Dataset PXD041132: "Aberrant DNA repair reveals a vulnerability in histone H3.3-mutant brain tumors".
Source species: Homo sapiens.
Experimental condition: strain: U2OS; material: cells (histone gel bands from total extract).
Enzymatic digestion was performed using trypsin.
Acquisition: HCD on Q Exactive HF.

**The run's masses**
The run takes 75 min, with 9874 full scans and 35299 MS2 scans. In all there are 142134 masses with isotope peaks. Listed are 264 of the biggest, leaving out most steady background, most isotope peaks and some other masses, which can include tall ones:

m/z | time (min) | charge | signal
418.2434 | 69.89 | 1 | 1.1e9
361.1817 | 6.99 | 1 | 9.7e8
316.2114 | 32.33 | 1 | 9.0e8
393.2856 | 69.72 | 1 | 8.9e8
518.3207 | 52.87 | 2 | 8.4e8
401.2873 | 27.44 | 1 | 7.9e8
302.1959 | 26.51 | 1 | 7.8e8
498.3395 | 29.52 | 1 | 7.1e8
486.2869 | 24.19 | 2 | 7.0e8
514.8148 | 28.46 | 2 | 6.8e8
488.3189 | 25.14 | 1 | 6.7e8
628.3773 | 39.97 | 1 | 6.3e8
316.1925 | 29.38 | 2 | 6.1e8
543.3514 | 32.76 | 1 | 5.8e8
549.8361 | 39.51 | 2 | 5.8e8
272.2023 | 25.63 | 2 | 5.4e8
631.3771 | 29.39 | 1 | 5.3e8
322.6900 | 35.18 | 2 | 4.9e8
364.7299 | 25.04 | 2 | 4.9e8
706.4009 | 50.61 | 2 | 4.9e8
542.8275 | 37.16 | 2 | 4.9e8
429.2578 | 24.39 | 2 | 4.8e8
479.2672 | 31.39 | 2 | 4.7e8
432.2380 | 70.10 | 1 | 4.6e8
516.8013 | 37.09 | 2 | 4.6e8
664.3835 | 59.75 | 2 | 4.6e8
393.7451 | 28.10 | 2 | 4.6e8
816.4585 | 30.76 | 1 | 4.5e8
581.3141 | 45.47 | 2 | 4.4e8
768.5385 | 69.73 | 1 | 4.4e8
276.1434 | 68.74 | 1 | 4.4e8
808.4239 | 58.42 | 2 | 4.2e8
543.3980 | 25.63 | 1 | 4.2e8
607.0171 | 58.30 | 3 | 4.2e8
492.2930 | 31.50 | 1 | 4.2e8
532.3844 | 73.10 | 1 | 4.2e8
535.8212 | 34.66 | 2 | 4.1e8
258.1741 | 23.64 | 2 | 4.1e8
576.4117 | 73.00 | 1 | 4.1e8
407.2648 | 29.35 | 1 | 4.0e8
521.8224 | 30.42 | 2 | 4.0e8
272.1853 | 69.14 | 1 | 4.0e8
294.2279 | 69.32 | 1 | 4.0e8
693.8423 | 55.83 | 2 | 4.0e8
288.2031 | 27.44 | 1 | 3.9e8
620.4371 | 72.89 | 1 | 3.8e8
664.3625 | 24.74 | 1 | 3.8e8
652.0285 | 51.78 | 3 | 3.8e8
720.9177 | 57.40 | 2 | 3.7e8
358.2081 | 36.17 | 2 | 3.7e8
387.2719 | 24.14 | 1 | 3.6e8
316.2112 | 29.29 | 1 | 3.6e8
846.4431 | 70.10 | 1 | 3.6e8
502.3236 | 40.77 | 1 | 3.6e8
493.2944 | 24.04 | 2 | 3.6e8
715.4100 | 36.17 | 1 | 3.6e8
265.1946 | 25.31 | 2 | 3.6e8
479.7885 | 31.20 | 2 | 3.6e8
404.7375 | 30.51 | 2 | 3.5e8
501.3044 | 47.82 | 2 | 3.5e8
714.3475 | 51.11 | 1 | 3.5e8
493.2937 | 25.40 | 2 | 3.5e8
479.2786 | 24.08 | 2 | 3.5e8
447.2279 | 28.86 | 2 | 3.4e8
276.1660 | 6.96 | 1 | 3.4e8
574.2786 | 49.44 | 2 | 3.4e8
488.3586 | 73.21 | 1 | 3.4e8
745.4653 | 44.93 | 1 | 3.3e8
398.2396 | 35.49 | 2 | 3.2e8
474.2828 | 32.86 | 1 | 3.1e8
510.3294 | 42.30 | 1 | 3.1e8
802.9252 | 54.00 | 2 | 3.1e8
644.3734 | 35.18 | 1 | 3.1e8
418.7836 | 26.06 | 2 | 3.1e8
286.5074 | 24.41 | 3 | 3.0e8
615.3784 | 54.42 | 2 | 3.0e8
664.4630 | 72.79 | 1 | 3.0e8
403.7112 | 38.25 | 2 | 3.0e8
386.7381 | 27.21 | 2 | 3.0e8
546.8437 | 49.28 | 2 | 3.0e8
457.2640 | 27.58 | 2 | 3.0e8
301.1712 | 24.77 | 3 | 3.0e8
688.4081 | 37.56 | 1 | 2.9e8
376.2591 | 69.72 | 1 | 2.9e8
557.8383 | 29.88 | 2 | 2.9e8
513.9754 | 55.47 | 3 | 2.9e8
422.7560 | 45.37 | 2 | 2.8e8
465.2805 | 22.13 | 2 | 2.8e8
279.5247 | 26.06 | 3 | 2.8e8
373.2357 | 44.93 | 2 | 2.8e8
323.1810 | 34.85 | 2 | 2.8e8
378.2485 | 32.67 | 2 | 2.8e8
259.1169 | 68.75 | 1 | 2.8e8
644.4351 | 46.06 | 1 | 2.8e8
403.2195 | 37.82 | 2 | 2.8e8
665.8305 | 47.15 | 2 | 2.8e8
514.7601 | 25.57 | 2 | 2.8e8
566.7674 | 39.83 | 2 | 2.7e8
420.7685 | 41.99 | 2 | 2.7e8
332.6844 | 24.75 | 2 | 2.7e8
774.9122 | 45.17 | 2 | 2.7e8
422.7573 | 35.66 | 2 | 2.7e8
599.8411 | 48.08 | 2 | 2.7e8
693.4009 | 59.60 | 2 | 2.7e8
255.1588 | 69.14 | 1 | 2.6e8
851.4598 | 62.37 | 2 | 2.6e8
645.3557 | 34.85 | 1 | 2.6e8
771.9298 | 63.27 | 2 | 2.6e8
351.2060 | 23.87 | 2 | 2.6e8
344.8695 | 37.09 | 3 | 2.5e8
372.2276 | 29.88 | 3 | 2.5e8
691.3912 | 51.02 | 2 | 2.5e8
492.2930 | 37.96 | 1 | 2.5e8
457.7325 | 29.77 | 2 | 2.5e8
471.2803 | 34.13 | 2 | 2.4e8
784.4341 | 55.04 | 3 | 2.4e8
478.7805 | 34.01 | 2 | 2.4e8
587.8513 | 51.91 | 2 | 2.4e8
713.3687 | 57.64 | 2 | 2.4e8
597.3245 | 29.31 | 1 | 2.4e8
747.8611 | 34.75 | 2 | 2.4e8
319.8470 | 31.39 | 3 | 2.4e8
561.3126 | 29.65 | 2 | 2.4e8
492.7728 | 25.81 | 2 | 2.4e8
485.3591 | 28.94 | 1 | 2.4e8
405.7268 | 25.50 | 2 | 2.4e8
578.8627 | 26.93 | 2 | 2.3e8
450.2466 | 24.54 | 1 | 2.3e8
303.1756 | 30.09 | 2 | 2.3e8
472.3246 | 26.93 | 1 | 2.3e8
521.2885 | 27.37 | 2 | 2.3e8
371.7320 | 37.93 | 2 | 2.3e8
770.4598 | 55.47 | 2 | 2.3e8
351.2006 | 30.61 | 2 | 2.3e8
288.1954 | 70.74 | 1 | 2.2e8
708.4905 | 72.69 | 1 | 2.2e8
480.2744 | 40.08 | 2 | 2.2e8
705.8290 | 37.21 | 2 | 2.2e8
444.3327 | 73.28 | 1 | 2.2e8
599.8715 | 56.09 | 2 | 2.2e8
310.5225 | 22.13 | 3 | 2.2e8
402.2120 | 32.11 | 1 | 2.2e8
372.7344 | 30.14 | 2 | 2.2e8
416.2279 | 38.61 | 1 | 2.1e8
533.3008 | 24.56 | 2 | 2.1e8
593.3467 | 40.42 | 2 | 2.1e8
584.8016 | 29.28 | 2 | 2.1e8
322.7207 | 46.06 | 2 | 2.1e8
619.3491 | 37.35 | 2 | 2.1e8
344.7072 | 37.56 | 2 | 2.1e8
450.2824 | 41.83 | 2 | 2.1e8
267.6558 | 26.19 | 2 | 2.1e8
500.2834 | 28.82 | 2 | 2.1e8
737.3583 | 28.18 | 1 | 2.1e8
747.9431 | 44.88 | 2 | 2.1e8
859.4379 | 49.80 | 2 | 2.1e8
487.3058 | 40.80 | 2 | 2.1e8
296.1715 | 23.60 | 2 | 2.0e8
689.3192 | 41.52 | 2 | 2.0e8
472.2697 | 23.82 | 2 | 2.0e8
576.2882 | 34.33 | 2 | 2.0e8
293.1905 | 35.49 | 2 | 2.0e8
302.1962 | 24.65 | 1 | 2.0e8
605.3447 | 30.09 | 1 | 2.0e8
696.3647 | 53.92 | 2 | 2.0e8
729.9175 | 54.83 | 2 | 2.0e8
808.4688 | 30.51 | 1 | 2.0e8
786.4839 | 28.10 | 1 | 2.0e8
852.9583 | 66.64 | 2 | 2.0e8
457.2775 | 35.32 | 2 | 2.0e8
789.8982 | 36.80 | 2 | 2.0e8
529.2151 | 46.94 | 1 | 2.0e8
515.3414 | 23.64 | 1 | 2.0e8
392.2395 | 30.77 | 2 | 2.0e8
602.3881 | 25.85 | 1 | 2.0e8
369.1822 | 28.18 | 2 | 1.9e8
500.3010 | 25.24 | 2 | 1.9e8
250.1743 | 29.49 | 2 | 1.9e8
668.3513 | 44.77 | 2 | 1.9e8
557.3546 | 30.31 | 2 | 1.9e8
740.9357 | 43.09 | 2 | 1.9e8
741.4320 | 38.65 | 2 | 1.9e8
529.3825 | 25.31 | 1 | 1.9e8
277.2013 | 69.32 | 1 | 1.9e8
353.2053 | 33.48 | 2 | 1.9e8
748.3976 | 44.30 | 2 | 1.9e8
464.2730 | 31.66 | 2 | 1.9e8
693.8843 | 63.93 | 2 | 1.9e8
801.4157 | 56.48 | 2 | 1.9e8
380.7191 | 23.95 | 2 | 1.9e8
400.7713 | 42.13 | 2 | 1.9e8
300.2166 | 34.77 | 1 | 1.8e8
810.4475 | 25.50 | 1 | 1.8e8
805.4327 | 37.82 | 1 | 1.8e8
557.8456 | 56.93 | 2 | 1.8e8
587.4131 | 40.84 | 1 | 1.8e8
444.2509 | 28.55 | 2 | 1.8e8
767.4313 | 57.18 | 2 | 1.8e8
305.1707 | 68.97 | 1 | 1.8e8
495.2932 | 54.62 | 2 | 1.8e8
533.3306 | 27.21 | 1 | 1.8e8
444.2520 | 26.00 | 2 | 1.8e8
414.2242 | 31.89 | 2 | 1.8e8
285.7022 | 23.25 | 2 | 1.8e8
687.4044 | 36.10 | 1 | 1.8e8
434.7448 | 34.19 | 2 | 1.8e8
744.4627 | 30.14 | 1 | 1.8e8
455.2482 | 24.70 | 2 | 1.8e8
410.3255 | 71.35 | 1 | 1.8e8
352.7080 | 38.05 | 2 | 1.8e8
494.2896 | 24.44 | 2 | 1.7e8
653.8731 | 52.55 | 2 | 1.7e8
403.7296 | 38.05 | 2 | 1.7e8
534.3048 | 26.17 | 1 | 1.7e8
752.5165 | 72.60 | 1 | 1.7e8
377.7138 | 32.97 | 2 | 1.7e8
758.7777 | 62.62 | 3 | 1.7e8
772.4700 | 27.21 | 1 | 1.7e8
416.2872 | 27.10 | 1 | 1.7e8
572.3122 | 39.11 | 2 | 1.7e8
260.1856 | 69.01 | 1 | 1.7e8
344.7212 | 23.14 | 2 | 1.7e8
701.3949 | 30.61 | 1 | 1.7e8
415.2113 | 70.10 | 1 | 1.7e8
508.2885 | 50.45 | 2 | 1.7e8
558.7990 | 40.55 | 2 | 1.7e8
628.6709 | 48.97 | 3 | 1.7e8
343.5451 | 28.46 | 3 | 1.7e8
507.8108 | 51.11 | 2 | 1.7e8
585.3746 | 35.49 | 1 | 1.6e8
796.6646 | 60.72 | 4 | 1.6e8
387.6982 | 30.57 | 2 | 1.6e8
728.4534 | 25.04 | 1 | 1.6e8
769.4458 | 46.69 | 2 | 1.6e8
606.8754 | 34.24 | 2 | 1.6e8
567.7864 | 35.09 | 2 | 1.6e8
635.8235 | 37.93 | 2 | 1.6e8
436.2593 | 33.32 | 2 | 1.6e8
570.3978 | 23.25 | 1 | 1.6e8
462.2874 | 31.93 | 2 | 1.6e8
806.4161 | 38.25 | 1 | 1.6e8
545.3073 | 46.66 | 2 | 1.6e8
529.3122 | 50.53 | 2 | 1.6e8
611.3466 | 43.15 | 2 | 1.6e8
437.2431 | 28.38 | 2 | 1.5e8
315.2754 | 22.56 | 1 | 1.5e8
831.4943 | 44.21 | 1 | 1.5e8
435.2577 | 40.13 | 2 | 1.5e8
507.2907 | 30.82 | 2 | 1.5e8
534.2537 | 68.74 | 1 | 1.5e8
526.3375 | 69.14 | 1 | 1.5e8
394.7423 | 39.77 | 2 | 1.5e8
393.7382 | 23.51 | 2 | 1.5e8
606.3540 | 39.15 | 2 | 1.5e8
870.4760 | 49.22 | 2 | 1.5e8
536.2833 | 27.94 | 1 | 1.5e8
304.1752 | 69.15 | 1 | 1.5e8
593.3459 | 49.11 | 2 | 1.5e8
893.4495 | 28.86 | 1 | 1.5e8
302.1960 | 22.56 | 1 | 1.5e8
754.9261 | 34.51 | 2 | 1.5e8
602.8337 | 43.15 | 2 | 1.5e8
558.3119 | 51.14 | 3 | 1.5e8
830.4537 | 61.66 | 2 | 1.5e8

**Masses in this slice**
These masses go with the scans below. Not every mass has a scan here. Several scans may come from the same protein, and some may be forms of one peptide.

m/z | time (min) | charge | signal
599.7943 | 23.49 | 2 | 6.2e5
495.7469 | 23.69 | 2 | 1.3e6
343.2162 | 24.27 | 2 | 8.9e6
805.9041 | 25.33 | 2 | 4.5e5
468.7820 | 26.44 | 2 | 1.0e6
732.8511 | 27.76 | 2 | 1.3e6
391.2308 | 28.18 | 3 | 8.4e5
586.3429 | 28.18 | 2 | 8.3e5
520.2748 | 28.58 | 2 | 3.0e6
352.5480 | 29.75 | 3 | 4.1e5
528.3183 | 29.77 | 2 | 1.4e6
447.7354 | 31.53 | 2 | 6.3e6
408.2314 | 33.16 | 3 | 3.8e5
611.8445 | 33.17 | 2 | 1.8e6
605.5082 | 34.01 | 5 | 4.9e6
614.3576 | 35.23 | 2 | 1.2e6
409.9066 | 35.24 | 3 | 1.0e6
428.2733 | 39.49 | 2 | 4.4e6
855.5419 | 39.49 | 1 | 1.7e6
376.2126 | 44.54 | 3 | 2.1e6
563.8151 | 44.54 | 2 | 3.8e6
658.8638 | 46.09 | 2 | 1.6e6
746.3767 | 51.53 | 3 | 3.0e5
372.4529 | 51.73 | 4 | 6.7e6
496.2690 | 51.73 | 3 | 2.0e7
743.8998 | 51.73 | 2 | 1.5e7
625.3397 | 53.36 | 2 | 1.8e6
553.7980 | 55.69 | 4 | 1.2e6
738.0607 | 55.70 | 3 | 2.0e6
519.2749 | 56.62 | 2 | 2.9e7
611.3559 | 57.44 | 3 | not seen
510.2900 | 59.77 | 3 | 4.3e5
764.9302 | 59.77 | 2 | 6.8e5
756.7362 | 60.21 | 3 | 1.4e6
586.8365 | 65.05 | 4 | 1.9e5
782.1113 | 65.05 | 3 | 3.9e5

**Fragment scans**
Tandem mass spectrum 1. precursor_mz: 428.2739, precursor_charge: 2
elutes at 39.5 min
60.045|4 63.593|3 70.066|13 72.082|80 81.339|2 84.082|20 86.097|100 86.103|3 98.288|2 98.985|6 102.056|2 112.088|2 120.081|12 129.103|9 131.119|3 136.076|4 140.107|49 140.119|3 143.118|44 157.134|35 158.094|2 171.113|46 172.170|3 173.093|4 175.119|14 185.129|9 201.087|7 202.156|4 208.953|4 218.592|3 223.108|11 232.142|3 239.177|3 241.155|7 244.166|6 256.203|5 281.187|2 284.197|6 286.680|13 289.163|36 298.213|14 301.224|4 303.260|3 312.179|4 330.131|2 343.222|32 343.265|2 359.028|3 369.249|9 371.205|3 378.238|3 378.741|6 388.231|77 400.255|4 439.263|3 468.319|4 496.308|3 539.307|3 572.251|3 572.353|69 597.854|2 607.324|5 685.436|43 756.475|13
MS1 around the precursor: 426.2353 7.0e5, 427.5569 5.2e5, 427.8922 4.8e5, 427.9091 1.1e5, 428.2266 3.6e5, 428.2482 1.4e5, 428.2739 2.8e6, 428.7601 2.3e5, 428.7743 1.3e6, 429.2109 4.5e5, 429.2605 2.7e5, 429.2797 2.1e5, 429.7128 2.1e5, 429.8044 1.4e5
Interpreted peaks:
175.119  y1
232.142  y2
289.163  y3
388.231  y4
572.353  y5
286.680  y5^2
685.436  y6
343.222  y6^2
756.475  y7
378.741  y7^2
171.113  b2
284.197  b3
468.319  b4
158.094  y1-NH3
371.205  y4-NH3
143.118  a2
256.203  a3
157.134  internal-AI-CO
185.129  internal-AI
298.213  internal-IK(+56.03)
369.249  internal-AIK(+56.03)
72.082  imm(V)
86.097  imm(L/I)
112.088  imm(R-NH3)
Sequences that fit:
  VAIK(+56.03)VGGR, probability 90%
Source protein: Fascin (FSCN1, Q16658)

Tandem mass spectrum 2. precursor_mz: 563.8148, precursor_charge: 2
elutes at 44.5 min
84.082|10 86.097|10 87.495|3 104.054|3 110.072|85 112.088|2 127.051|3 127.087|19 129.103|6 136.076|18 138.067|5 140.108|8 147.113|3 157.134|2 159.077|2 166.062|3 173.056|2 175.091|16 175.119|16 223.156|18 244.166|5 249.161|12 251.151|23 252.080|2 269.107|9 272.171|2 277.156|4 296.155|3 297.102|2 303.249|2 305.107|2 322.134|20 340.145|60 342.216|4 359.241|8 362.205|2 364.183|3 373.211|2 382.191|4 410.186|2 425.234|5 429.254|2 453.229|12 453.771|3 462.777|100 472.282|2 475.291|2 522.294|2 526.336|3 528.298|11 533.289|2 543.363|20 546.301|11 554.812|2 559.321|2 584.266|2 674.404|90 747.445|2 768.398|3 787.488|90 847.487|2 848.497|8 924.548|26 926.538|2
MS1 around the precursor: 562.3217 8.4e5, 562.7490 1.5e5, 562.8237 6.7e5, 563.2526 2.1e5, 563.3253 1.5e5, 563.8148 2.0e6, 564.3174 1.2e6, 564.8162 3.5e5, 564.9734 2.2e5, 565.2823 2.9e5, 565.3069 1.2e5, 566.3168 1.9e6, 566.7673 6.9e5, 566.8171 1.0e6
Interpreted peaks:
175.119  y1
359.241  y2
543.363  y3
674.404  y4
787.488  y5
924.548  y6
462.777  y6^2
528.298  y7^2
340.145  b3
453.229  b4
584.266  b5
768.398  b6
342.216  y2-NH3
526.336  y3-NH3
322.134  b3-H2O
175.091  a2
425.234  a4
554.812  prec-H2O^2
223.156  internal-HL-CO
251.151  internal-HL
269.107  internal-MH
382.191  internal-MHL
429.254  internal-LMK(+56.03)
86.097  imm(L/I)
104.054  imm(M)
110.072  imm(H)
112.088  imm(R-NH3)
Sequences that fit:
  AMHLMK(+56.03)K(+56.03)R, probability 90%
Source protein: Protein FAM50A (FAM50A, Q14320)

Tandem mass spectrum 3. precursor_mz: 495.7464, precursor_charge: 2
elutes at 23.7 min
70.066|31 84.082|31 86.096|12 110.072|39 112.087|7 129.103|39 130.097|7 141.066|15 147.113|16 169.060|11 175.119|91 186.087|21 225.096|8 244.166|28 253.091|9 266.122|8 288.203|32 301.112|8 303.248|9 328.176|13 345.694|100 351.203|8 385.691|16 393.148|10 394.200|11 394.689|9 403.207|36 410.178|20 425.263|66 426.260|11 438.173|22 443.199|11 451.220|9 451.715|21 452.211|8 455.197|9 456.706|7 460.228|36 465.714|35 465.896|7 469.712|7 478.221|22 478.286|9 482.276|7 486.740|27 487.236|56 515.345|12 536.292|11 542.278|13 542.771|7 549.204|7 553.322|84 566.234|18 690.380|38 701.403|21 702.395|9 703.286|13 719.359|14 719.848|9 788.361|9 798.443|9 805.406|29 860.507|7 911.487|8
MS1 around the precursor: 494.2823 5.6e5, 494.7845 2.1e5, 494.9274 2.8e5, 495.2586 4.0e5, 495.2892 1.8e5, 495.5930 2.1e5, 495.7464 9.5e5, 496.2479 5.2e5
Interpreted peaks:
175.119  y1
288.203  y2
425.263  y3
553.322  y4
690.380  y5
345.694  y5^2
805.406  y6
403.207  y6^2
460.228  y7^2
186.087  b2
301.112  b3
438.173  b4
566.234  b5
703.286  b6
536.292  y4-NH3
394.200  y6-H2O^2
394.689  y6-NH3^2
451.220  y7-H2O^2
451.715  y7-NH3^2
169.060  b2-NH3
549.204  b5-NH3
410.178  a4
486.740  prec-H2O^2
487.236  prec-NH3^2
253.091  internal-DH
86.096  imm(L/I)
110.072  imm(H)
112.087  imm(R-NH3)
Sequences that fit:
  ANDHQHIR, probability 99%
Source protein: Galactose-1-phosphate uridylyltransferase (GALT, P07902)

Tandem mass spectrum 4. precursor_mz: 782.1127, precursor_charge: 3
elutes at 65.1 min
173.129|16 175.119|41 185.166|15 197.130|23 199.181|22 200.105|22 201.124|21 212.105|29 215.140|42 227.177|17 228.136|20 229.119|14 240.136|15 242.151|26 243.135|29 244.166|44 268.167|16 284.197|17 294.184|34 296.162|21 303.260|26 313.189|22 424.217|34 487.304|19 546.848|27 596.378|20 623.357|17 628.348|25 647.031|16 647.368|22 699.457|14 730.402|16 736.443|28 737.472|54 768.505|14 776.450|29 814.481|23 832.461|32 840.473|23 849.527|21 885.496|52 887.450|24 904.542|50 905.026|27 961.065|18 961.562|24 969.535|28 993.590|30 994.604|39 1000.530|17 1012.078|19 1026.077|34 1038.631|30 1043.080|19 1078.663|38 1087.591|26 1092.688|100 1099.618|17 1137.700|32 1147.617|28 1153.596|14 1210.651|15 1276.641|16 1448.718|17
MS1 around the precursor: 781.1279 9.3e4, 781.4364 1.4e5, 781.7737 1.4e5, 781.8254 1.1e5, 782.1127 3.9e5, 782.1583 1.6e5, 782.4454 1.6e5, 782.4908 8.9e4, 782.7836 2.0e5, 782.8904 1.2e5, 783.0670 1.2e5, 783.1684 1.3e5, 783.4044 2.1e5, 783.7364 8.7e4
Interpreted peaks:
294.184  y2
1078.663  y9
596.378  y10^2
840.473  y14^2
961.065  y16^2
296.162  b3
424.217  b4
1153.596  b10
885.496  b15^2
969.535  b17^2
1026.077  b18^2
1099.618  b19^2
730.402  b13-NH3^2
197.130  a2
268.167  a3
776.450  prec-NH3^3
313.189  internal-LAQ
961.562  y16^2 isotope
Sequences that fit:
  (-17.03)-QLAQIKEMVELPLRHPALFK, probability 90%
Source protein: Transitional endoplasmic reticulum ATPase (VCP, P55072)
Apparently also in the isolation window: LLGKVTIAQGGVLPNIQAVLLPK, charge 3, m/z 781.49; its peaks: b2 227.177, y2 244.166, b3 284.197, y7 768.505, b11 1038.631, y10 1092.688, b12 1137.700

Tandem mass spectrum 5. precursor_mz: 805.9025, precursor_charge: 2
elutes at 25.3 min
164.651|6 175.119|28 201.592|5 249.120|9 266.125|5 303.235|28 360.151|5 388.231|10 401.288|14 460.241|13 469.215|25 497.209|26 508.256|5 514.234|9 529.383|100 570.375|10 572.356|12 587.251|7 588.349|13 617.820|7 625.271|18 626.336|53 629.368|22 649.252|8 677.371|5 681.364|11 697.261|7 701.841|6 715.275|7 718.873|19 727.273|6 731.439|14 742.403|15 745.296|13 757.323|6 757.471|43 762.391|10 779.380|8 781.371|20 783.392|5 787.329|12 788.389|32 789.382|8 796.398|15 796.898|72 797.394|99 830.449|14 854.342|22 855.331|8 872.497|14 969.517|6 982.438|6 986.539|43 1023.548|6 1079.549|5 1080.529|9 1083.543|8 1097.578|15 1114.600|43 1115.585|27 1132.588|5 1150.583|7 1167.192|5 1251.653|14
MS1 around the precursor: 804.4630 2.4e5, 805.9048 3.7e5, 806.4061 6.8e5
Interpreted peaks:
175.119  y1
388.231  y3
572.356  y4
629.368  y5
757.471  y6
872.497  y7
986.539  y8
1114.600  y9
1251.653  y10
626.336  y10^2
718.873  y12^2
762.391  y13^2
360.151  b4
497.209  b5
625.271  b6
854.342  b8
982.438  b9
969.517  y8-NH3
1097.578  y9-NH3
617.820  y10-NH3^2
681.364  y11-H2O^2
469.215  a5
796.898  prec-H2O^2
797.394  prec-NH3^2
266.125  internal-QH
Sequences that fit:
  SSGQHQNDKGK(+56.03)NVR, probability 90%
Source protein: Basigin (BSG, P35613)

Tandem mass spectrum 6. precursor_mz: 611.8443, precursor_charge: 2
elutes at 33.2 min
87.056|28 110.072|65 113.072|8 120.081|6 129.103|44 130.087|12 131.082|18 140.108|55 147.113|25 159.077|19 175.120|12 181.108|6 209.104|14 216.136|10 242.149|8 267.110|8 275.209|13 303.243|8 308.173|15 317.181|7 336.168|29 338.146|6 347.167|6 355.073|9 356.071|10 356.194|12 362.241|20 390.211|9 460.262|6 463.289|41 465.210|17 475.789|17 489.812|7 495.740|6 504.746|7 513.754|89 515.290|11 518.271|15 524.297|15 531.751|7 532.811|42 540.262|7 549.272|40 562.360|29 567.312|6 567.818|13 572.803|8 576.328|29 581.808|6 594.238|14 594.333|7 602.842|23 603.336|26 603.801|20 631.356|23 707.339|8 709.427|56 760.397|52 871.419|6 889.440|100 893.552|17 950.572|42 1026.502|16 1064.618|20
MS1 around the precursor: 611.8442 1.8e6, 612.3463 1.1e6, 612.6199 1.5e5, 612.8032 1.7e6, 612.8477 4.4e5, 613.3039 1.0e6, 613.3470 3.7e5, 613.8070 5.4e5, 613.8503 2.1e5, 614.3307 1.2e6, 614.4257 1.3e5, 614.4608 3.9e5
Interpreted peaks:
147.113  y1
275.209  y2
362.241  y3
463.289  y4
562.360  y5
709.427  y6
893.552  y7
950.572  y8
475.789  y8^2
1064.618  y9
532.811  y9^2
576.328  y10^2
159.077  b2
760.397  b7
129.103  y1-H2O
130.087  y1-NH3
524.297  y9-NH3^2
567.818  y10-NH3^2
131.082  a2
602.842  prec-H2O^2
603.336  prec-NH3^2
216.136  internal-SK
242.149  internal-GK(+56.03)
317.181  internal-TSK
356.194  internal-NGK(+56.03)
87.056  imm(N)
120.081  imm(F)
Sequences that fit:
  ASNGK(+56.03)FVTSKK, probability 90%
Source protein: Fascin (FSCN1, Q16658)

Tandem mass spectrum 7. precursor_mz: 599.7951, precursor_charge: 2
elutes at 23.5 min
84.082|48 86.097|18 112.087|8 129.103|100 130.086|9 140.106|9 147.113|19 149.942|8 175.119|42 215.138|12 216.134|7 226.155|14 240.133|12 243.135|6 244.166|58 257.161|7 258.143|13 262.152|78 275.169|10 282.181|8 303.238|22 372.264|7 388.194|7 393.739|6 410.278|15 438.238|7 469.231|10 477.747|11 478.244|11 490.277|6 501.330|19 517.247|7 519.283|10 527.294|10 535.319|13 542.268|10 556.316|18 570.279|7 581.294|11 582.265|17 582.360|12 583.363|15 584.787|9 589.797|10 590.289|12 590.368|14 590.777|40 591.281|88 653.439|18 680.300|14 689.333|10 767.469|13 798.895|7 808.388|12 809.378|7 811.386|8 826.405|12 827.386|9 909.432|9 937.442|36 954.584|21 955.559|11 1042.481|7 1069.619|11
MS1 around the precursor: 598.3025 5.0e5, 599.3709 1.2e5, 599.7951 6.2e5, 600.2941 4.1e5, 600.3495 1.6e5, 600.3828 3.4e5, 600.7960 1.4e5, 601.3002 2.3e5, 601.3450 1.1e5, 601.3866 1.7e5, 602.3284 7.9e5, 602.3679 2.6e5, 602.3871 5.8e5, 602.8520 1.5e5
Interpreted peaks:
175.119  y1
262.152  y2
519.283  y4
811.386  y6
388.194  b4
680.300  b6
808.388  b7
937.442  b8
469.231  b8^2
591.281  prec-NH3^2
84.082  imm(K-NH3)
112.087  imm(R-NH3)
Sequences that fit:
  SGSRYEKESR, probability 98%
Source protein: Serine/arginine-rich splicing factor 10 (SRSF10, O75494)

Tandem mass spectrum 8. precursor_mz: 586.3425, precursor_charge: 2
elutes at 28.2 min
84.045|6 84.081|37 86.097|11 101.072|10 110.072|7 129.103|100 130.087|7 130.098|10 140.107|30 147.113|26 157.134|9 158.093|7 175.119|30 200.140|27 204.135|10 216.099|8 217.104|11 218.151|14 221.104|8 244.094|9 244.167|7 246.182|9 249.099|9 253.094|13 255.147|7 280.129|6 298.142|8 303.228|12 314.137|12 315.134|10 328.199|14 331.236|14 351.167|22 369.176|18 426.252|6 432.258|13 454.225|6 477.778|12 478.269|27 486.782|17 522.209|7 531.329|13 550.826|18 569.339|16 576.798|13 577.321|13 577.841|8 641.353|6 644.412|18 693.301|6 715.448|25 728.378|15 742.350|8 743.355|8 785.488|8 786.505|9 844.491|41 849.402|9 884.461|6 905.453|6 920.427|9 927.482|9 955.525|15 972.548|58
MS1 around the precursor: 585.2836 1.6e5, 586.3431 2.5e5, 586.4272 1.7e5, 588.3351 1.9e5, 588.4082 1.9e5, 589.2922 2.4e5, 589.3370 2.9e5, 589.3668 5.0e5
Interpreted peaks:
175.119  y1
432.258  y3
531.329  y4
644.412  y5
715.448  y6
844.491  y7
972.548  y8
486.782  y8^2
550.826  y9^2
200.140  b2
328.199  b3
158.093  y1-NH3
955.525  y8-NH3
477.778  y8-H2O^2
478.269  y8-NH3^2
426.252  b8-NH3^2
84.045  imm(E-H2O)
84.081  imm(K-NH3)
86.097  imm(L/I)
101.072  imm(Q)
Sequences that fit:
  AKQEALVKER, probability 99%
Source protein: Protein FAM50A (FAM50A, Q14320)

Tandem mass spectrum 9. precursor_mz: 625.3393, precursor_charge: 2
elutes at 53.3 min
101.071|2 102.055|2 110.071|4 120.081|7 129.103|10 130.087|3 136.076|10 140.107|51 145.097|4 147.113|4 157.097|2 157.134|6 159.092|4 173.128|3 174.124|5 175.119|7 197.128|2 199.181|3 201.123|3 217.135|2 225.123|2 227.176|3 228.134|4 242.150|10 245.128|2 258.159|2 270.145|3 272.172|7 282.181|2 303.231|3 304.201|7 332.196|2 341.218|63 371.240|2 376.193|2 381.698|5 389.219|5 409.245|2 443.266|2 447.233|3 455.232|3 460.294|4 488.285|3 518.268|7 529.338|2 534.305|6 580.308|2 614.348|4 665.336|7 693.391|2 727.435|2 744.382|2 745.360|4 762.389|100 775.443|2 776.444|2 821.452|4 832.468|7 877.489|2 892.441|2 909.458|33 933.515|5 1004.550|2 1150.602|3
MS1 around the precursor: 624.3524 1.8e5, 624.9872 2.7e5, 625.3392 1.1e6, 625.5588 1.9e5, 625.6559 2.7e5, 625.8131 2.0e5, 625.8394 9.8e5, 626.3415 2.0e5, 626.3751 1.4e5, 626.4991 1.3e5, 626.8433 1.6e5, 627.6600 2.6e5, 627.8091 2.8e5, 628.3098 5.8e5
Interpreted peaks:
175.119  y1
376.193  y3
447.233  y4
518.268  y5
665.336  y6
762.389  y7
381.698  y7^2
909.458  y8
455.232  y8^2
1150.602  y10
157.097  b2
341.218  b3
488.285  b4
744.382  y7-H2O
745.360  y7-NH3
129.103  a2
460.294  a4
217.135  internal-FP-CO
242.150  internal-GK(+56.03)
245.128  internal-FP
304.201  internal-K(+56.03)F-CO
332.196  internal-K(+56.03)F
389.219  internal-GK(+56.03)F
120.081  imm(F)
Sequences that fit:
  VGK(+56.03)FPFAANSR, probability 90%
Source protein: Dihydrolipoyl dehydrogenase, mitochondrial (DLD, P09622)

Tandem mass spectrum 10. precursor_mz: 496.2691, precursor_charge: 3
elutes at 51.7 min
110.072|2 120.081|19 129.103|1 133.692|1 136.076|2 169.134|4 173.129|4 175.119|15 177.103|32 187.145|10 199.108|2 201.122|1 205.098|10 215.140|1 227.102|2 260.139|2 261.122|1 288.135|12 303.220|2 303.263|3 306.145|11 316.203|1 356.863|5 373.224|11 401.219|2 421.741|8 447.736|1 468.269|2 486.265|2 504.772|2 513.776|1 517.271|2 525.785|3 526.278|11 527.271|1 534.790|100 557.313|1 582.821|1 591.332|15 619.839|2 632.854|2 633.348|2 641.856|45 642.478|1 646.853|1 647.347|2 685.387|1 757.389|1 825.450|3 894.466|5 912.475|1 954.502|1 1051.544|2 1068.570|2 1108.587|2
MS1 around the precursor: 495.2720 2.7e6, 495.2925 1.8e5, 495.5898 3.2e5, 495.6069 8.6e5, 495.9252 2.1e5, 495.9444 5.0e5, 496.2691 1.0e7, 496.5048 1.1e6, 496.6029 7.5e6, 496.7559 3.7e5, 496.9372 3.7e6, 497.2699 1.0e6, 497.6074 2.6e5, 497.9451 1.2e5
Interpreted peaks:
175.119  y1
468.269  y4
421.741  y7^2
486.265  y8^2
1068.570  y9
534.790  y9^2
591.332  y10^2
641.856  y11^2
205.098  b2
306.145  b3
825.450  y7-NH3
954.502  y8-NH3
1051.544  y9-NH3
525.785  y9-H2O^2
526.278  y9-NH3^2
582.821  y10-NH3^2
632.854  y11-H2O^2
633.348  y11-NH3^2
288.135  b3-H2O
401.219  b4-H2O
177.103  a2
187.145  internal-TI-CO
199.108  internal-PE-CO
215.140  internal-TI
227.102  internal-PE
110.072  imm(H)
120.081  imm(F)
Sequences that fit:
  GFTIPEAFRGVHR, probability 99%
Source protein: Chloride intracellular channel protein 1 (CLIC1, O00299)

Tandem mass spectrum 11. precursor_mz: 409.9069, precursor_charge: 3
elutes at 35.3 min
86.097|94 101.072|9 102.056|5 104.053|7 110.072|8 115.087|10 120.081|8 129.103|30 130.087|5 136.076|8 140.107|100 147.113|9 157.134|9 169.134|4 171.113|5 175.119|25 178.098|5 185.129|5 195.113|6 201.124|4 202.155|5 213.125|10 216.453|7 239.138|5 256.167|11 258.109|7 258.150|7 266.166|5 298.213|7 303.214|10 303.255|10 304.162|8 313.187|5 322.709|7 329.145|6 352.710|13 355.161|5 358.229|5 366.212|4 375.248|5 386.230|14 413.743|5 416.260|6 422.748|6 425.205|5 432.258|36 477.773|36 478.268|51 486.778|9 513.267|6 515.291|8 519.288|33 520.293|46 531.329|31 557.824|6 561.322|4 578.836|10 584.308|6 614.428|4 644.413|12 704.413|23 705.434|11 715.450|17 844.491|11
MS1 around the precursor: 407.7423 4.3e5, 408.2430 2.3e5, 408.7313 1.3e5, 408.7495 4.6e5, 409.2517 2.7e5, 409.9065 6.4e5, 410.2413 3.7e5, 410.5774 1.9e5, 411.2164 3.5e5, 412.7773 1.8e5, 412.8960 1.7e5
Against scan 8, this peptide measures about 56.03 Da heavier. The peaks in common include that scan's y1, y3, y4, y5, y6, y7 and y8^2. Shifted by that mass, divided by the ion's charge: scan 8's b2 to 256.167, y9^2 to 578.836.
Interpreted peaks:
175.119  y1
304.162  y2
432.258  y3
531.329  y4
266.166  y4^2
644.413  y5
322.709  y5^2
715.450  y6
358.229  y6^2
844.491  y7
422.748  y7^2
486.778  y8^2
578.836  y9^2
386.230  y9^3
256.167  b2
513.267  b4
584.308  b5
413.743  y7-H2O^2
477.773  y8-H2O^2
478.268  y8-NH3^2
239.138  b2-NH3
366.212  b3-H2O
157.134  internal-AL-CO
185.129  internal-AL
258.109  internal-QE
313.187  internal-K(+56.03)Q
329.145  internal-QEA
86.097  imm(L/I)
101.072  imm(Q)
102.056  imm(E)
Sequences that fit:
  AK(+56.03)QEALVKER, probability 90%
Source protein: Protein FAM50A (FAM50A, Q14320)

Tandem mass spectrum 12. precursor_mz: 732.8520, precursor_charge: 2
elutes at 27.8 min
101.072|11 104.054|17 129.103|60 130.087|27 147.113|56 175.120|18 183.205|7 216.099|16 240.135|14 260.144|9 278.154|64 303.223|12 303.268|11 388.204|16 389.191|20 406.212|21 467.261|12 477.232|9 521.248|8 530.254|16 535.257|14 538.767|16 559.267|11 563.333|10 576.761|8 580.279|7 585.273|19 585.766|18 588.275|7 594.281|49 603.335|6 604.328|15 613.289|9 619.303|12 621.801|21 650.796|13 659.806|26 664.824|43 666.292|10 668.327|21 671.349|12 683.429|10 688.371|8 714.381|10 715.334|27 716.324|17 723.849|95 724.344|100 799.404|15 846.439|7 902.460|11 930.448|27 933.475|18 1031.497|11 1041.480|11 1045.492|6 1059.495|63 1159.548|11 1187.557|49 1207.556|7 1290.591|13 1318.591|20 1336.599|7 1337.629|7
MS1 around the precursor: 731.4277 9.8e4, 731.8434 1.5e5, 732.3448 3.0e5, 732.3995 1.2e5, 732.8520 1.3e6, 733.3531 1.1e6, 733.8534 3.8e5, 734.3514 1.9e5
Interpreted peaks:
147.113  y1
278.154  y2
406.212  y3
535.257  y4
666.292  y5
1207.556  y9
668.327  y10^2
671.349  b5
799.404  b6
930.448  b7
1059.495  b8
530.254  b8^2
1187.557  b9
594.281  b9^2
1318.591  b10
659.806  b10^2
129.103  y1-H2O
130.087  y1-NH3
260.144  y2-H2O
388.204  y3-H2O
389.191  y3-NH3
240.135  b2-H2O
1041.480  b8-H2O
521.248  b8-H2O^2
585.273  b9-H2O^2
585.766  b9-NH3^2
650.796  b10-H2O^2
902.460  a7
1031.497  a8
1159.548  a9
1290.591  a10
723.849  prec-H2O^2
724.344  prec-NH3^2
101.072  imm(Q)
104.054  imm(M)
Sequences that fit:
  EKQREQMEQMK, probability 99%
Source protein: Protein FAM50A (FAM50A, Q14320)

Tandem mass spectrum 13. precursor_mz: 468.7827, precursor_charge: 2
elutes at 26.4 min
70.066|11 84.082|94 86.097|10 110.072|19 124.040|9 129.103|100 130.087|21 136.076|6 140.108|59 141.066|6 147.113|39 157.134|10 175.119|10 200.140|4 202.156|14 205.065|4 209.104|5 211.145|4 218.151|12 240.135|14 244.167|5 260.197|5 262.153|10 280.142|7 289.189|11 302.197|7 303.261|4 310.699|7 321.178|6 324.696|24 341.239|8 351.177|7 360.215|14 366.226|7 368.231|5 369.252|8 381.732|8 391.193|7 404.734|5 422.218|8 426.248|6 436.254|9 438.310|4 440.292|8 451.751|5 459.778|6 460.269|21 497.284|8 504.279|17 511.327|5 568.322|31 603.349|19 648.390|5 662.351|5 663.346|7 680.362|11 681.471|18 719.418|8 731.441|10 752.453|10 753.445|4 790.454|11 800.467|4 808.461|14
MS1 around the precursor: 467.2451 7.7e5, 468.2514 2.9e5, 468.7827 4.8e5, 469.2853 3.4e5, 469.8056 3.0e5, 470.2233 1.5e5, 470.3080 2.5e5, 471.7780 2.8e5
Interpreted peaks:
147.113  y1
260.197  y2
680.362  y5
808.461  y6
404.734  y6^2
790.454  b6
129.103  y1-H2O
130.087  y1-NH3
662.351  y5-H2O
368.231  b3-NH3
459.778  prec-H2O^2
460.269  prec-NH3^2
84.082  imm(K-NH3)
86.097  imm(L/I)
136.076  imm(Y)
Sequences that fit:
  KKQEYLK, probability 90%
Source protein: Probable U3 small nucleolar RNA-associated protein 11 (UTP11, Q9Y3A2)

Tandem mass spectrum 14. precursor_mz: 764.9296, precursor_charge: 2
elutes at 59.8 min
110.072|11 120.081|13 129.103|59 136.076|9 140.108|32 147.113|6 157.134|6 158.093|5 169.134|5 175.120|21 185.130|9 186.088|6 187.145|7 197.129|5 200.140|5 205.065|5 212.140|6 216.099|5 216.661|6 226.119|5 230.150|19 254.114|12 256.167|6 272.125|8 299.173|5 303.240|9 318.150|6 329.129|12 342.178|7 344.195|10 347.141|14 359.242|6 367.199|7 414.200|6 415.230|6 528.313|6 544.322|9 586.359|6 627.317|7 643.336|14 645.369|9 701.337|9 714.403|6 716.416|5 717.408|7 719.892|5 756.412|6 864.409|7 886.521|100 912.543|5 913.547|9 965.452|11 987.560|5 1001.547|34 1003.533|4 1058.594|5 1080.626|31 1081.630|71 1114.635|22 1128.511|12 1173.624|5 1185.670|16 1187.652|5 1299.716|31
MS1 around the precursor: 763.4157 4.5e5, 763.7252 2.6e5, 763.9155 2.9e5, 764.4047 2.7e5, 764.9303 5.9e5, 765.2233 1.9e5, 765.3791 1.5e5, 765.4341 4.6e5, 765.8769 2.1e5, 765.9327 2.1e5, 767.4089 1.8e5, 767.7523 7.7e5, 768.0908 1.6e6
Interpreted peaks:
175.120  y1
359.242  y3
886.521  y8
1001.547  y9
1114.635  y10
1185.670  y11
1299.716  y12
714.403  y13^2
230.150  b2
344.195  b3
415.230  b4
528.313  b5
643.336  b6
158.093  y1-NH3
212.140  b2-H2O
756.412  prec-NH3^2
299.173  internal-NAL
318.150  internal-MSV
414.200  internal-NALD
Sequences that fit:
  TKNALDPMSVLLAR, probability 99%
Source protein: Lysosomal Pro-X carboxypeptidase (PRCP, P42785)

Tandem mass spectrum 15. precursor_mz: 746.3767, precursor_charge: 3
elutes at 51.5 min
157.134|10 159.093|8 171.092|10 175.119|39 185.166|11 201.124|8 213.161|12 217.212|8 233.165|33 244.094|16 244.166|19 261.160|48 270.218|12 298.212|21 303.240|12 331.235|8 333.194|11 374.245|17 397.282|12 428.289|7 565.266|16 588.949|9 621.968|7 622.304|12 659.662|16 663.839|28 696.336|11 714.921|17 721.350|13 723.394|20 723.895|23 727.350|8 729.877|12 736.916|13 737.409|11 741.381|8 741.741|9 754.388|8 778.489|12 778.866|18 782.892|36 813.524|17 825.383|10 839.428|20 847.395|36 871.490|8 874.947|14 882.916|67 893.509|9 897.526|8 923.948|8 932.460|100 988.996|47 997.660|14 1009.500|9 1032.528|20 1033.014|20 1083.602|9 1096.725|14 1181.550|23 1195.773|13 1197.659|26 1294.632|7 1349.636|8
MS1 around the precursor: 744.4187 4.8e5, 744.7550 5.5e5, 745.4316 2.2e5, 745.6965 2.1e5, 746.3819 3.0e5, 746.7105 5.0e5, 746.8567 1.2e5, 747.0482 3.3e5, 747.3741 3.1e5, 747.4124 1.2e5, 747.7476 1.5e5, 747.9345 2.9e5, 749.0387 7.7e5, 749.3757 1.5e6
Interpreted peaks:
175.119  y1
727.350  y6
663.839  y11^2
721.350  y12^2
778.866  y13^2
847.395  y14^2
882.916  y15^2
621.968  y16^3
988.996  y17^2
659.662  y17^3
261.160  b2
374.245  b3
233.165  a2
185.166  internal-IV-CO
201.124  internal-SL
213.161  internal-IV
397.282  internal-LIVA
159.093  imm(W)
622.304  y16^3 isotope
Sequences that fit:
  FLIVAHDDGRWSLQSEAHR, probability 99%
Source protein: Fascin (FSCN1, Q16658)

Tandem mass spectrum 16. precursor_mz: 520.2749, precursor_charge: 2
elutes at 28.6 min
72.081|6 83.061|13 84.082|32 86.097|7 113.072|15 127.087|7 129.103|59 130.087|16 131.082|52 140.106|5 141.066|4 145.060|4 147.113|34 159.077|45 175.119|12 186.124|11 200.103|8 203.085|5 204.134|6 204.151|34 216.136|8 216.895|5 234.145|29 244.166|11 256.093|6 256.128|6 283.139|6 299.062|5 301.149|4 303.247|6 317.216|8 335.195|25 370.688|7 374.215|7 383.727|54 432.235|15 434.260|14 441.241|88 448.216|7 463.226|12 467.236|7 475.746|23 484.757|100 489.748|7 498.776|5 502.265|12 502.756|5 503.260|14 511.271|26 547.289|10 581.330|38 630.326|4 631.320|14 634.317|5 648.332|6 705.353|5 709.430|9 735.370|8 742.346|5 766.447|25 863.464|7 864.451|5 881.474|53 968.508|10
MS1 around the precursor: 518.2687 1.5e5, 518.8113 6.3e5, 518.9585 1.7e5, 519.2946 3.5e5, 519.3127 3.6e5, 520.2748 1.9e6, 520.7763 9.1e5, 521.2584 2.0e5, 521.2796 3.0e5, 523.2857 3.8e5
Against scan 6, the neutral mass is about 183.14 Da lighter. The peaks in common include scan 6's b2 and y1. Shifted by that mass, divided by the ion's charge: that scan's y9 to 881.474 (y8 here), y9^2 to 441.241 (y8^2 here), y10^2 to 484.757 (y9^2 here).
Interpreted peaks:
147.113  y1
234.145  y2
335.195  y3
434.260  y4
581.330  y5
709.430  y6
766.447  y7
383.727  y7^2
881.474  y8
441.241  y8^2
968.508  y9
484.757  y9^2
159.077  b2
705.353  b7
129.103  y1-H2O
130.087  y1-NH3
216.136  y2-H2O
863.464  y8-H2O
864.451  y8-NH3
432.235  y8-H2O^2
475.746  y9-H2O^2
141.066  b2-H2O
256.093  b3-H2O
131.082  a2
511.271  prec-H2O^2
186.124  internal-GK
301.149  internal-N(+0.98)GK
448.216  internal-N(+0.98)GKF
72.081  imm(V)
84.082  imm(K-NH3)
Sequences that fit:
  ASN(+0.98)GKFVTSK, probability 99%
Source protein: Fascin (FSCN1, Q16658)

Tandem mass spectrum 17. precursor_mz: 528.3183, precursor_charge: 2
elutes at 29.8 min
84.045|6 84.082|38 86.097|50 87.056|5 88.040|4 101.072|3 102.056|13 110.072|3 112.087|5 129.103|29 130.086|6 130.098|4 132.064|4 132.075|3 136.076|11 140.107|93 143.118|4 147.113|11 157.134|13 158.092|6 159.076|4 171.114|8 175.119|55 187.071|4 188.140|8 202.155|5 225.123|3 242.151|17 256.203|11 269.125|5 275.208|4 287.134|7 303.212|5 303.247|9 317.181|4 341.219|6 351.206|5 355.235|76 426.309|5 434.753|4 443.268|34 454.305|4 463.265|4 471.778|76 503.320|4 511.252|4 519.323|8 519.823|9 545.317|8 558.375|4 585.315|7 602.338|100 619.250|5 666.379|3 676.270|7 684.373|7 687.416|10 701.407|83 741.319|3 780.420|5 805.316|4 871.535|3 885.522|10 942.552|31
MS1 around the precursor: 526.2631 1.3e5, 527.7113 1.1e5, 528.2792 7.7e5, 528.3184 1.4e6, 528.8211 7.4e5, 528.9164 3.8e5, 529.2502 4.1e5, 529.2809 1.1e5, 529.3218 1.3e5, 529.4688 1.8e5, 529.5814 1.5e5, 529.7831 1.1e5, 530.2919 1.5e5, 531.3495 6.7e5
Interpreted peaks:
175.119  y1
303.212  y2
545.317  y4
602.338  y5
701.407  y6
351.206  y6^2
885.522  y7
443.268  y7^2
942.552  y8
471.778  y8^2
171.114  b2
355.235  b3
454.305  b4
158.092  y1-NH3
585.315  y5-NH3
434.753  y7-NH3^2
463.265  y8-NH3^2
143.118  a2
426.309  a4
242.151  internal-GK(+56.03)
341.219  internal-GK(+56.03)V
84.045  imm(Q-NH3)
84.082  imm(K-NH3)
86.097  imm(L/I)
87.056  imm(N)
101.072  imm(Q)
112.087  imm(R-NH3)
Sequences that fit:
  IGK(+56.03)VGNQKR, probability 90%
Source protein: 26S proteasome non-ATPase regulatory subunit 7 (PSMD7, P51665)

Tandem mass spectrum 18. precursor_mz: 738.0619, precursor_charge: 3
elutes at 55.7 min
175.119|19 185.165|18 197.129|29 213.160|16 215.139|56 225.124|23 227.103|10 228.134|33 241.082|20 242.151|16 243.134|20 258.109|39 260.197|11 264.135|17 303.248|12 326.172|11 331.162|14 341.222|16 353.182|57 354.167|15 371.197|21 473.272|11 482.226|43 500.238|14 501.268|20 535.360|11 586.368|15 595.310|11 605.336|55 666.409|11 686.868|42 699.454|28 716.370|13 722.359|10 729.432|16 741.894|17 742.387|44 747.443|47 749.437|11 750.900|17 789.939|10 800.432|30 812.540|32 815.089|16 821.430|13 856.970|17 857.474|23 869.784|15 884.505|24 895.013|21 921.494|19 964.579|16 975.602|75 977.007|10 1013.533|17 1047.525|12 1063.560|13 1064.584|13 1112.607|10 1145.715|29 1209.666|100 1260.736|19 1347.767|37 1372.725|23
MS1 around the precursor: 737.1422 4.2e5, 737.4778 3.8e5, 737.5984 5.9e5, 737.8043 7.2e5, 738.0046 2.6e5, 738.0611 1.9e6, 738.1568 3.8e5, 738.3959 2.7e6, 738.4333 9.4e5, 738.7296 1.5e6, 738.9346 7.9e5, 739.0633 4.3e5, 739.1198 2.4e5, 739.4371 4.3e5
Interpreted peaks:
260.197  y2
535.360  y4
747.443  y6
884.505  y7
1013.533  y8
1112.607  y9
1209.666  y10
605.336  y10^2
1372.725  y11
686.868  y11^2
750.900  y12^2
800.432  y13^2
856.970  y14^2
921.494  y15^2
243.134  b2
371.197  b3
500.238  b4
977.007  b16^2
729.432  y6-H2O
741.894  y12-H2O^2
742.387  y12-NH3^2
225.124  b2-H2O
353.182  b3-H2O
354.167  b3-NH3
482.226  b4-H2O
595.310  b5-H2O
215.139  a2
185.165  internal-LV-CO
197.129  internal-PV
213.160  internal-LV
228.134  internal-VQ
242.151  internal-LQ
258.109  internal-QE
326.172  internal-PVE
341.222  internal-LVQ
857.474  y14^2 isotope
Sequences that fit:
  ELQELVQYPVEHPDKFLK, probability 99%
Source protein: Transitional endoplasmic reticulum ATPase (VCP, P55072)

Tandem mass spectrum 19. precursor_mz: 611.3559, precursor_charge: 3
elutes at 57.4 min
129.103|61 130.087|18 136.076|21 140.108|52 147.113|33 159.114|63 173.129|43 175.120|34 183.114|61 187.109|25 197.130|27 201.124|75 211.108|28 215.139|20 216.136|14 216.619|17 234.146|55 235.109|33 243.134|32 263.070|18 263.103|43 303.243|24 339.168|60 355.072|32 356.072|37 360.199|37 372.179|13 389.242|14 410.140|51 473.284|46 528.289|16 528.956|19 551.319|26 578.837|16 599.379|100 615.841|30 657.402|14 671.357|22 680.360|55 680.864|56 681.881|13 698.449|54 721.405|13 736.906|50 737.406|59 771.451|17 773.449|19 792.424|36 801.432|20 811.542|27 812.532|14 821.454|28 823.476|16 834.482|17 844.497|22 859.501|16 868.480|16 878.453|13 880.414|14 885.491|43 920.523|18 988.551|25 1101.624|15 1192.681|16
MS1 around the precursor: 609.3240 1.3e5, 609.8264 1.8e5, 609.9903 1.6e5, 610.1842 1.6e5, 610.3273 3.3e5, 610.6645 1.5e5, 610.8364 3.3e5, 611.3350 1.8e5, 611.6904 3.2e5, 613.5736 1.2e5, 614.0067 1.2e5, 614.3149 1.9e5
Interpreted peaks:
175.120  y1
360.199  y3
473.284  y4
657.402  y5
771.451  y6
885.491  y7
681.881  y11^2
823.476  y14^2
187.109  b2
721.405  b7
834.482  b8
868.480  y7-NH3
159.114  a2
Sequences that fit:
  SVVALHNLINNK(+56.03)IANR, probability 90%
Source protein: 26S proteasome non-ATPase regulatory subunit 7 (PSMD7, P51665)

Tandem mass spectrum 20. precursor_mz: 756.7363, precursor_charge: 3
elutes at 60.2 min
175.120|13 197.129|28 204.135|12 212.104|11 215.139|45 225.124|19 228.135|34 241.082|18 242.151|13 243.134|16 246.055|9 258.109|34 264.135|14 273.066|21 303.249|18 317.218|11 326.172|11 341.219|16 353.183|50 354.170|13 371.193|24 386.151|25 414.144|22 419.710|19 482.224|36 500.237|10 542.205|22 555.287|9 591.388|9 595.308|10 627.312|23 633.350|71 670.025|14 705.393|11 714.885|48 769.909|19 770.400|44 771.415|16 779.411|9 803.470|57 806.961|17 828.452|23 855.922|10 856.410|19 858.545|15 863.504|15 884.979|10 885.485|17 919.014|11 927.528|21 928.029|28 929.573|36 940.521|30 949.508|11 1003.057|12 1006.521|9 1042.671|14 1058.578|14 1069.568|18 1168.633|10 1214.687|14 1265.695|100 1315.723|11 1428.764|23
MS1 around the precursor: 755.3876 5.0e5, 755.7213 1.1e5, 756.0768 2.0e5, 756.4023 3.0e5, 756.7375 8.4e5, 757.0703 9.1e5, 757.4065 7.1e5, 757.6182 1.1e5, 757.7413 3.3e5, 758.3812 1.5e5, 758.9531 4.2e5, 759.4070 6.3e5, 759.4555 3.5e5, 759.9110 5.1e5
Relative to scan 18, the neutral mass is about 56.02 Da heavier. Recurring here: scan 18's b2, b3 and b4. Moved by the same mass: scan 18's y4 to 591.388, y6 to 803.470, y7 to 940.521, y8 to 1069.568, y9 to 1168.633.
Interpreted peaks:
204.135  y3^2
591.388  y4
803.470  y6
940.521  y7
1069.568  y8
1168.633  y9
1265.695  y10
633.350  y10^2
1428.764  y11
714.885  y11^2
828.452  y13^2
884.979  y14^2
949.508  y15^2
243.134  b2
371.193  b3
500.237  b4
769.909  y12-H2O^2
770.400  y12-NH3^2
225.124  b2-H2O
353.183  b3-H2O
354.170  b3-NH3
482.224  b4-H2O
595.308  b5-H2O
215.139  a2
197.129  internal-PV
228.135  internal-VQ
242.151  internal-LQ
258.109  internal-QE
326.172  internal-PVE
341.219  internal-LVQ
885.485  y14^2 isotope
Sequences that fit:
  ELQELVQYPVEHPDK(+56.03)FLK, probability 75%
  ELQELVQYPVEHPDKFLK(+56.03), probability 15%
Same sequence; the site is what is uncertain.
Source protein: Transitional endoplasmic reticulum ATPase (VCP, P55072)

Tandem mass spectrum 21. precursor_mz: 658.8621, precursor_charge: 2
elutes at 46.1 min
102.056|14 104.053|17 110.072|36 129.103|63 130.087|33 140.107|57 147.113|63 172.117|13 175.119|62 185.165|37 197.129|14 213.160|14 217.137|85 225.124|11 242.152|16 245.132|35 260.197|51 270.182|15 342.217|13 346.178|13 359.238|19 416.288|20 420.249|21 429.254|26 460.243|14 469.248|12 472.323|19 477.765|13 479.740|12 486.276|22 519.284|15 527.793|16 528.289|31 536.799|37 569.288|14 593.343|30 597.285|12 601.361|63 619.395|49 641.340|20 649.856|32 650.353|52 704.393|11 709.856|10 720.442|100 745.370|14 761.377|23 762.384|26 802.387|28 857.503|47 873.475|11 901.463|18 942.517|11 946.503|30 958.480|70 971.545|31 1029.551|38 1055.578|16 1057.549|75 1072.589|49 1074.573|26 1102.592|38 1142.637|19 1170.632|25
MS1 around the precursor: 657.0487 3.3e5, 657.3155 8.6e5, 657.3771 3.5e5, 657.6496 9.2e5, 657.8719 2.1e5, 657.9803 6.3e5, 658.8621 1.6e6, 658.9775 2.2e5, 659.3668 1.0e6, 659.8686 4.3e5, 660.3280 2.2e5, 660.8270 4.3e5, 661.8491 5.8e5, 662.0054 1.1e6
Interpreted peaks: no assignments
Sequences that fit: no reliable match

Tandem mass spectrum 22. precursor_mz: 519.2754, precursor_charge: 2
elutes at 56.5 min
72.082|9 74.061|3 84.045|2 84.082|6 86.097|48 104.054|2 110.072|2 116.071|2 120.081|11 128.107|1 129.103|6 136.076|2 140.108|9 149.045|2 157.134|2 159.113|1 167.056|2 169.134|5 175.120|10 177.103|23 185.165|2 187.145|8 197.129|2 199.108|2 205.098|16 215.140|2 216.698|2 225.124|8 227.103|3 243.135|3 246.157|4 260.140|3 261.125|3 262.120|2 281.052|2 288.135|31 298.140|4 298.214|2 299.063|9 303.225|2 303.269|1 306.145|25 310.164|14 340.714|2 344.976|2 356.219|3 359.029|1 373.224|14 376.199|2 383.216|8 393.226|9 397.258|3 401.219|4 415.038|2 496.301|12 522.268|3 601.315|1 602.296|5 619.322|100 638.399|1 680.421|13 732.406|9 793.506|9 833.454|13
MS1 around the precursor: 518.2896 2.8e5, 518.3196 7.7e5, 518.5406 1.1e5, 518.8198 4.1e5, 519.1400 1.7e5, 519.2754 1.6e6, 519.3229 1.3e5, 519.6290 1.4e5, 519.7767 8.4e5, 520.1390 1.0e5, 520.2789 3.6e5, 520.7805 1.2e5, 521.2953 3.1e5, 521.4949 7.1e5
Against scan 10, the neutral mass is about 449.25 Da lighter. Shared peaks include scan 10's b2, b3 and y1. Moved by the same mass, divided by the ion's charge: that scan's y9 to 619.322 (y5 here), y9^2 to 310.164 (y5^2 here).
Interpreted peaks:
175.120  y1
393.226  y3
522.268  y4
619.322  y5
310.164  y5^2
732.406  y6
833.454  y7
205.098  b2
306.145  b3
376.199  y3-NH3
601.315  y5-H2O
602.296  y5-NH3
288.135  b3-H2O
401.219  b4-H2O
177.103  a2
187.145  internal-TI-CO
197.129  internal-TI-H2O
199.108  internal-PE-CO
215.140  internal-TI
227.103  internal-PE
298.140  internal-PEA
74.061  imm(T)
84.045  imm(E-H2O)
86.097  imm(L/I)
120.081  imm(F)
Sequences that fit:
  GFTIPEAFR, probability 99%
Source protein: Chloride intracellular channel protein 1 (CLIC1, O00299)

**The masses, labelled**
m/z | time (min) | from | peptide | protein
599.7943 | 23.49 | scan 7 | SGSRYEKESR | SRSF10
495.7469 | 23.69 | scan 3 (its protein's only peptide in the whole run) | ANDHQHIR | GALT (rests on one peptide)
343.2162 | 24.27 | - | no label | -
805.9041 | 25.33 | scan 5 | SSGQHQNDKGK(+56.03)NVR | BSG
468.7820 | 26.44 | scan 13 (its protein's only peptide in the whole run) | KKQEYLK | UTP11 (rests on one peptide)
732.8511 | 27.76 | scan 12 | EKQREQMEQMK | FAM50A
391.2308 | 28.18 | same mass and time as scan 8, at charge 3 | AKQEALVKER | FAM50A
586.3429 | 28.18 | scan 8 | AKQEALVKER | FAM50A
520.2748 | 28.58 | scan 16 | ASN(+0.98)GKFVTSK | FSCN1
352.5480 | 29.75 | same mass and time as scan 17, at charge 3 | IGK(+56.03)VGNQKR | PSMD7
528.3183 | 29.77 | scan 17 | IGK(+56.03)VGNQKR | PSMD7
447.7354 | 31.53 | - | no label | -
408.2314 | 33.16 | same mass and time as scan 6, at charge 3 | ASNGK(+56.03)FVTSKK | FSCN1
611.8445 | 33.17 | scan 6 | ASNGK(+56.03)FVTSKK | FSCN1
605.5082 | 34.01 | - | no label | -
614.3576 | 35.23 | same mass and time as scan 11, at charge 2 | AK(+56.03)QEALVKER | FAM50A
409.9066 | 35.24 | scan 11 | AK(+56.03)QEALVKER | FAM50A
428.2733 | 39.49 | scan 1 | VAIK(+56.03)VGGR | FSCN1
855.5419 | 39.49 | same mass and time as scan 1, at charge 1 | VAIK(+56.03)VGGR | FSCN1
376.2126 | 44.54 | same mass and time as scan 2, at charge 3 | AMHLMK(+56.03)K(+56.03)R | FAM50A
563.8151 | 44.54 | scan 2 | AMHLMK(+56.03)K(+56.03)R | FAM50A
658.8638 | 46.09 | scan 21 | no label | -
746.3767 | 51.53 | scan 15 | FLIVAHDDGRWSLQSEAHR | FSCN1
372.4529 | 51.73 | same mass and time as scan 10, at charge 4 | GFTIPEAFRGVHR | CLIC1
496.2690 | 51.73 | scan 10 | GFTIPEAFRGVHR | CLIC1
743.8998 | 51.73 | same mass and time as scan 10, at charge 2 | GFTIPEAFRGVHR | CLIC1
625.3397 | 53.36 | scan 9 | VGK(+56.03)FPFAANSR | DLD
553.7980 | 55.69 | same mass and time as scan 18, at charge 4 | ELQELVQYPVEHPDKFLK | VCP
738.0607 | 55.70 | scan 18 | ELQELVQYPVEHPDKFLK | VCP
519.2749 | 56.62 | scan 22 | GFTIPEAFR | CLIC1
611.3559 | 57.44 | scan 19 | SVVALHNLINNK(+56.03)IANR | PSMD7
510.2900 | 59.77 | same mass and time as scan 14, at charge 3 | TKNALDPMSVLLAR | PRCP
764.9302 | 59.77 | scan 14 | TKNALDPMSVLLAR | PRCP
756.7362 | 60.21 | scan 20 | ELQELVQYPVEHPDK(+56.03)FLK (site uncertain) | VCP
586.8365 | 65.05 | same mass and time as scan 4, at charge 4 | (-17.03)-QLAQIKEMVELPLRHPALFK | VCP
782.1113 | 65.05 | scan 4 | (-17.03)-QLAQIKEMVELPLRHPALFK | VCP

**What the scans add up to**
- Scans 1, 6, 15 and 16: 4 peptides of Fascin (FSCN1, Q16658). These scans cover residues 91-109, 349-359 and 461-468 of its 493 residues.
- Scans 2, 8, 11 and 12: 3 peptides of Protein FAM50A (FAM50A, Q14320). These scans cover residues 14-32 and 75-84 of its 339 residues.
- Scans 4, 18 and 20: 2 peptides of Transitional endoplasmic reticulum ATPase (VCP, P55072). These scans cover residues 212-231 and 488-505 of its 806 residues.
- Scans 10 and 22: 2 peptides of Chloride intracellular channel protein 1 (CLIC1, O00299). These scans cover residues 196-208 of its 241 residues.
- Scans 17 and 19: 2 peptides of 26S proteasome non-ATPase regulatory subunit 7 (PSMD7, P51665). These scans cover residues 26-34 and 268-283 of its 324 residues.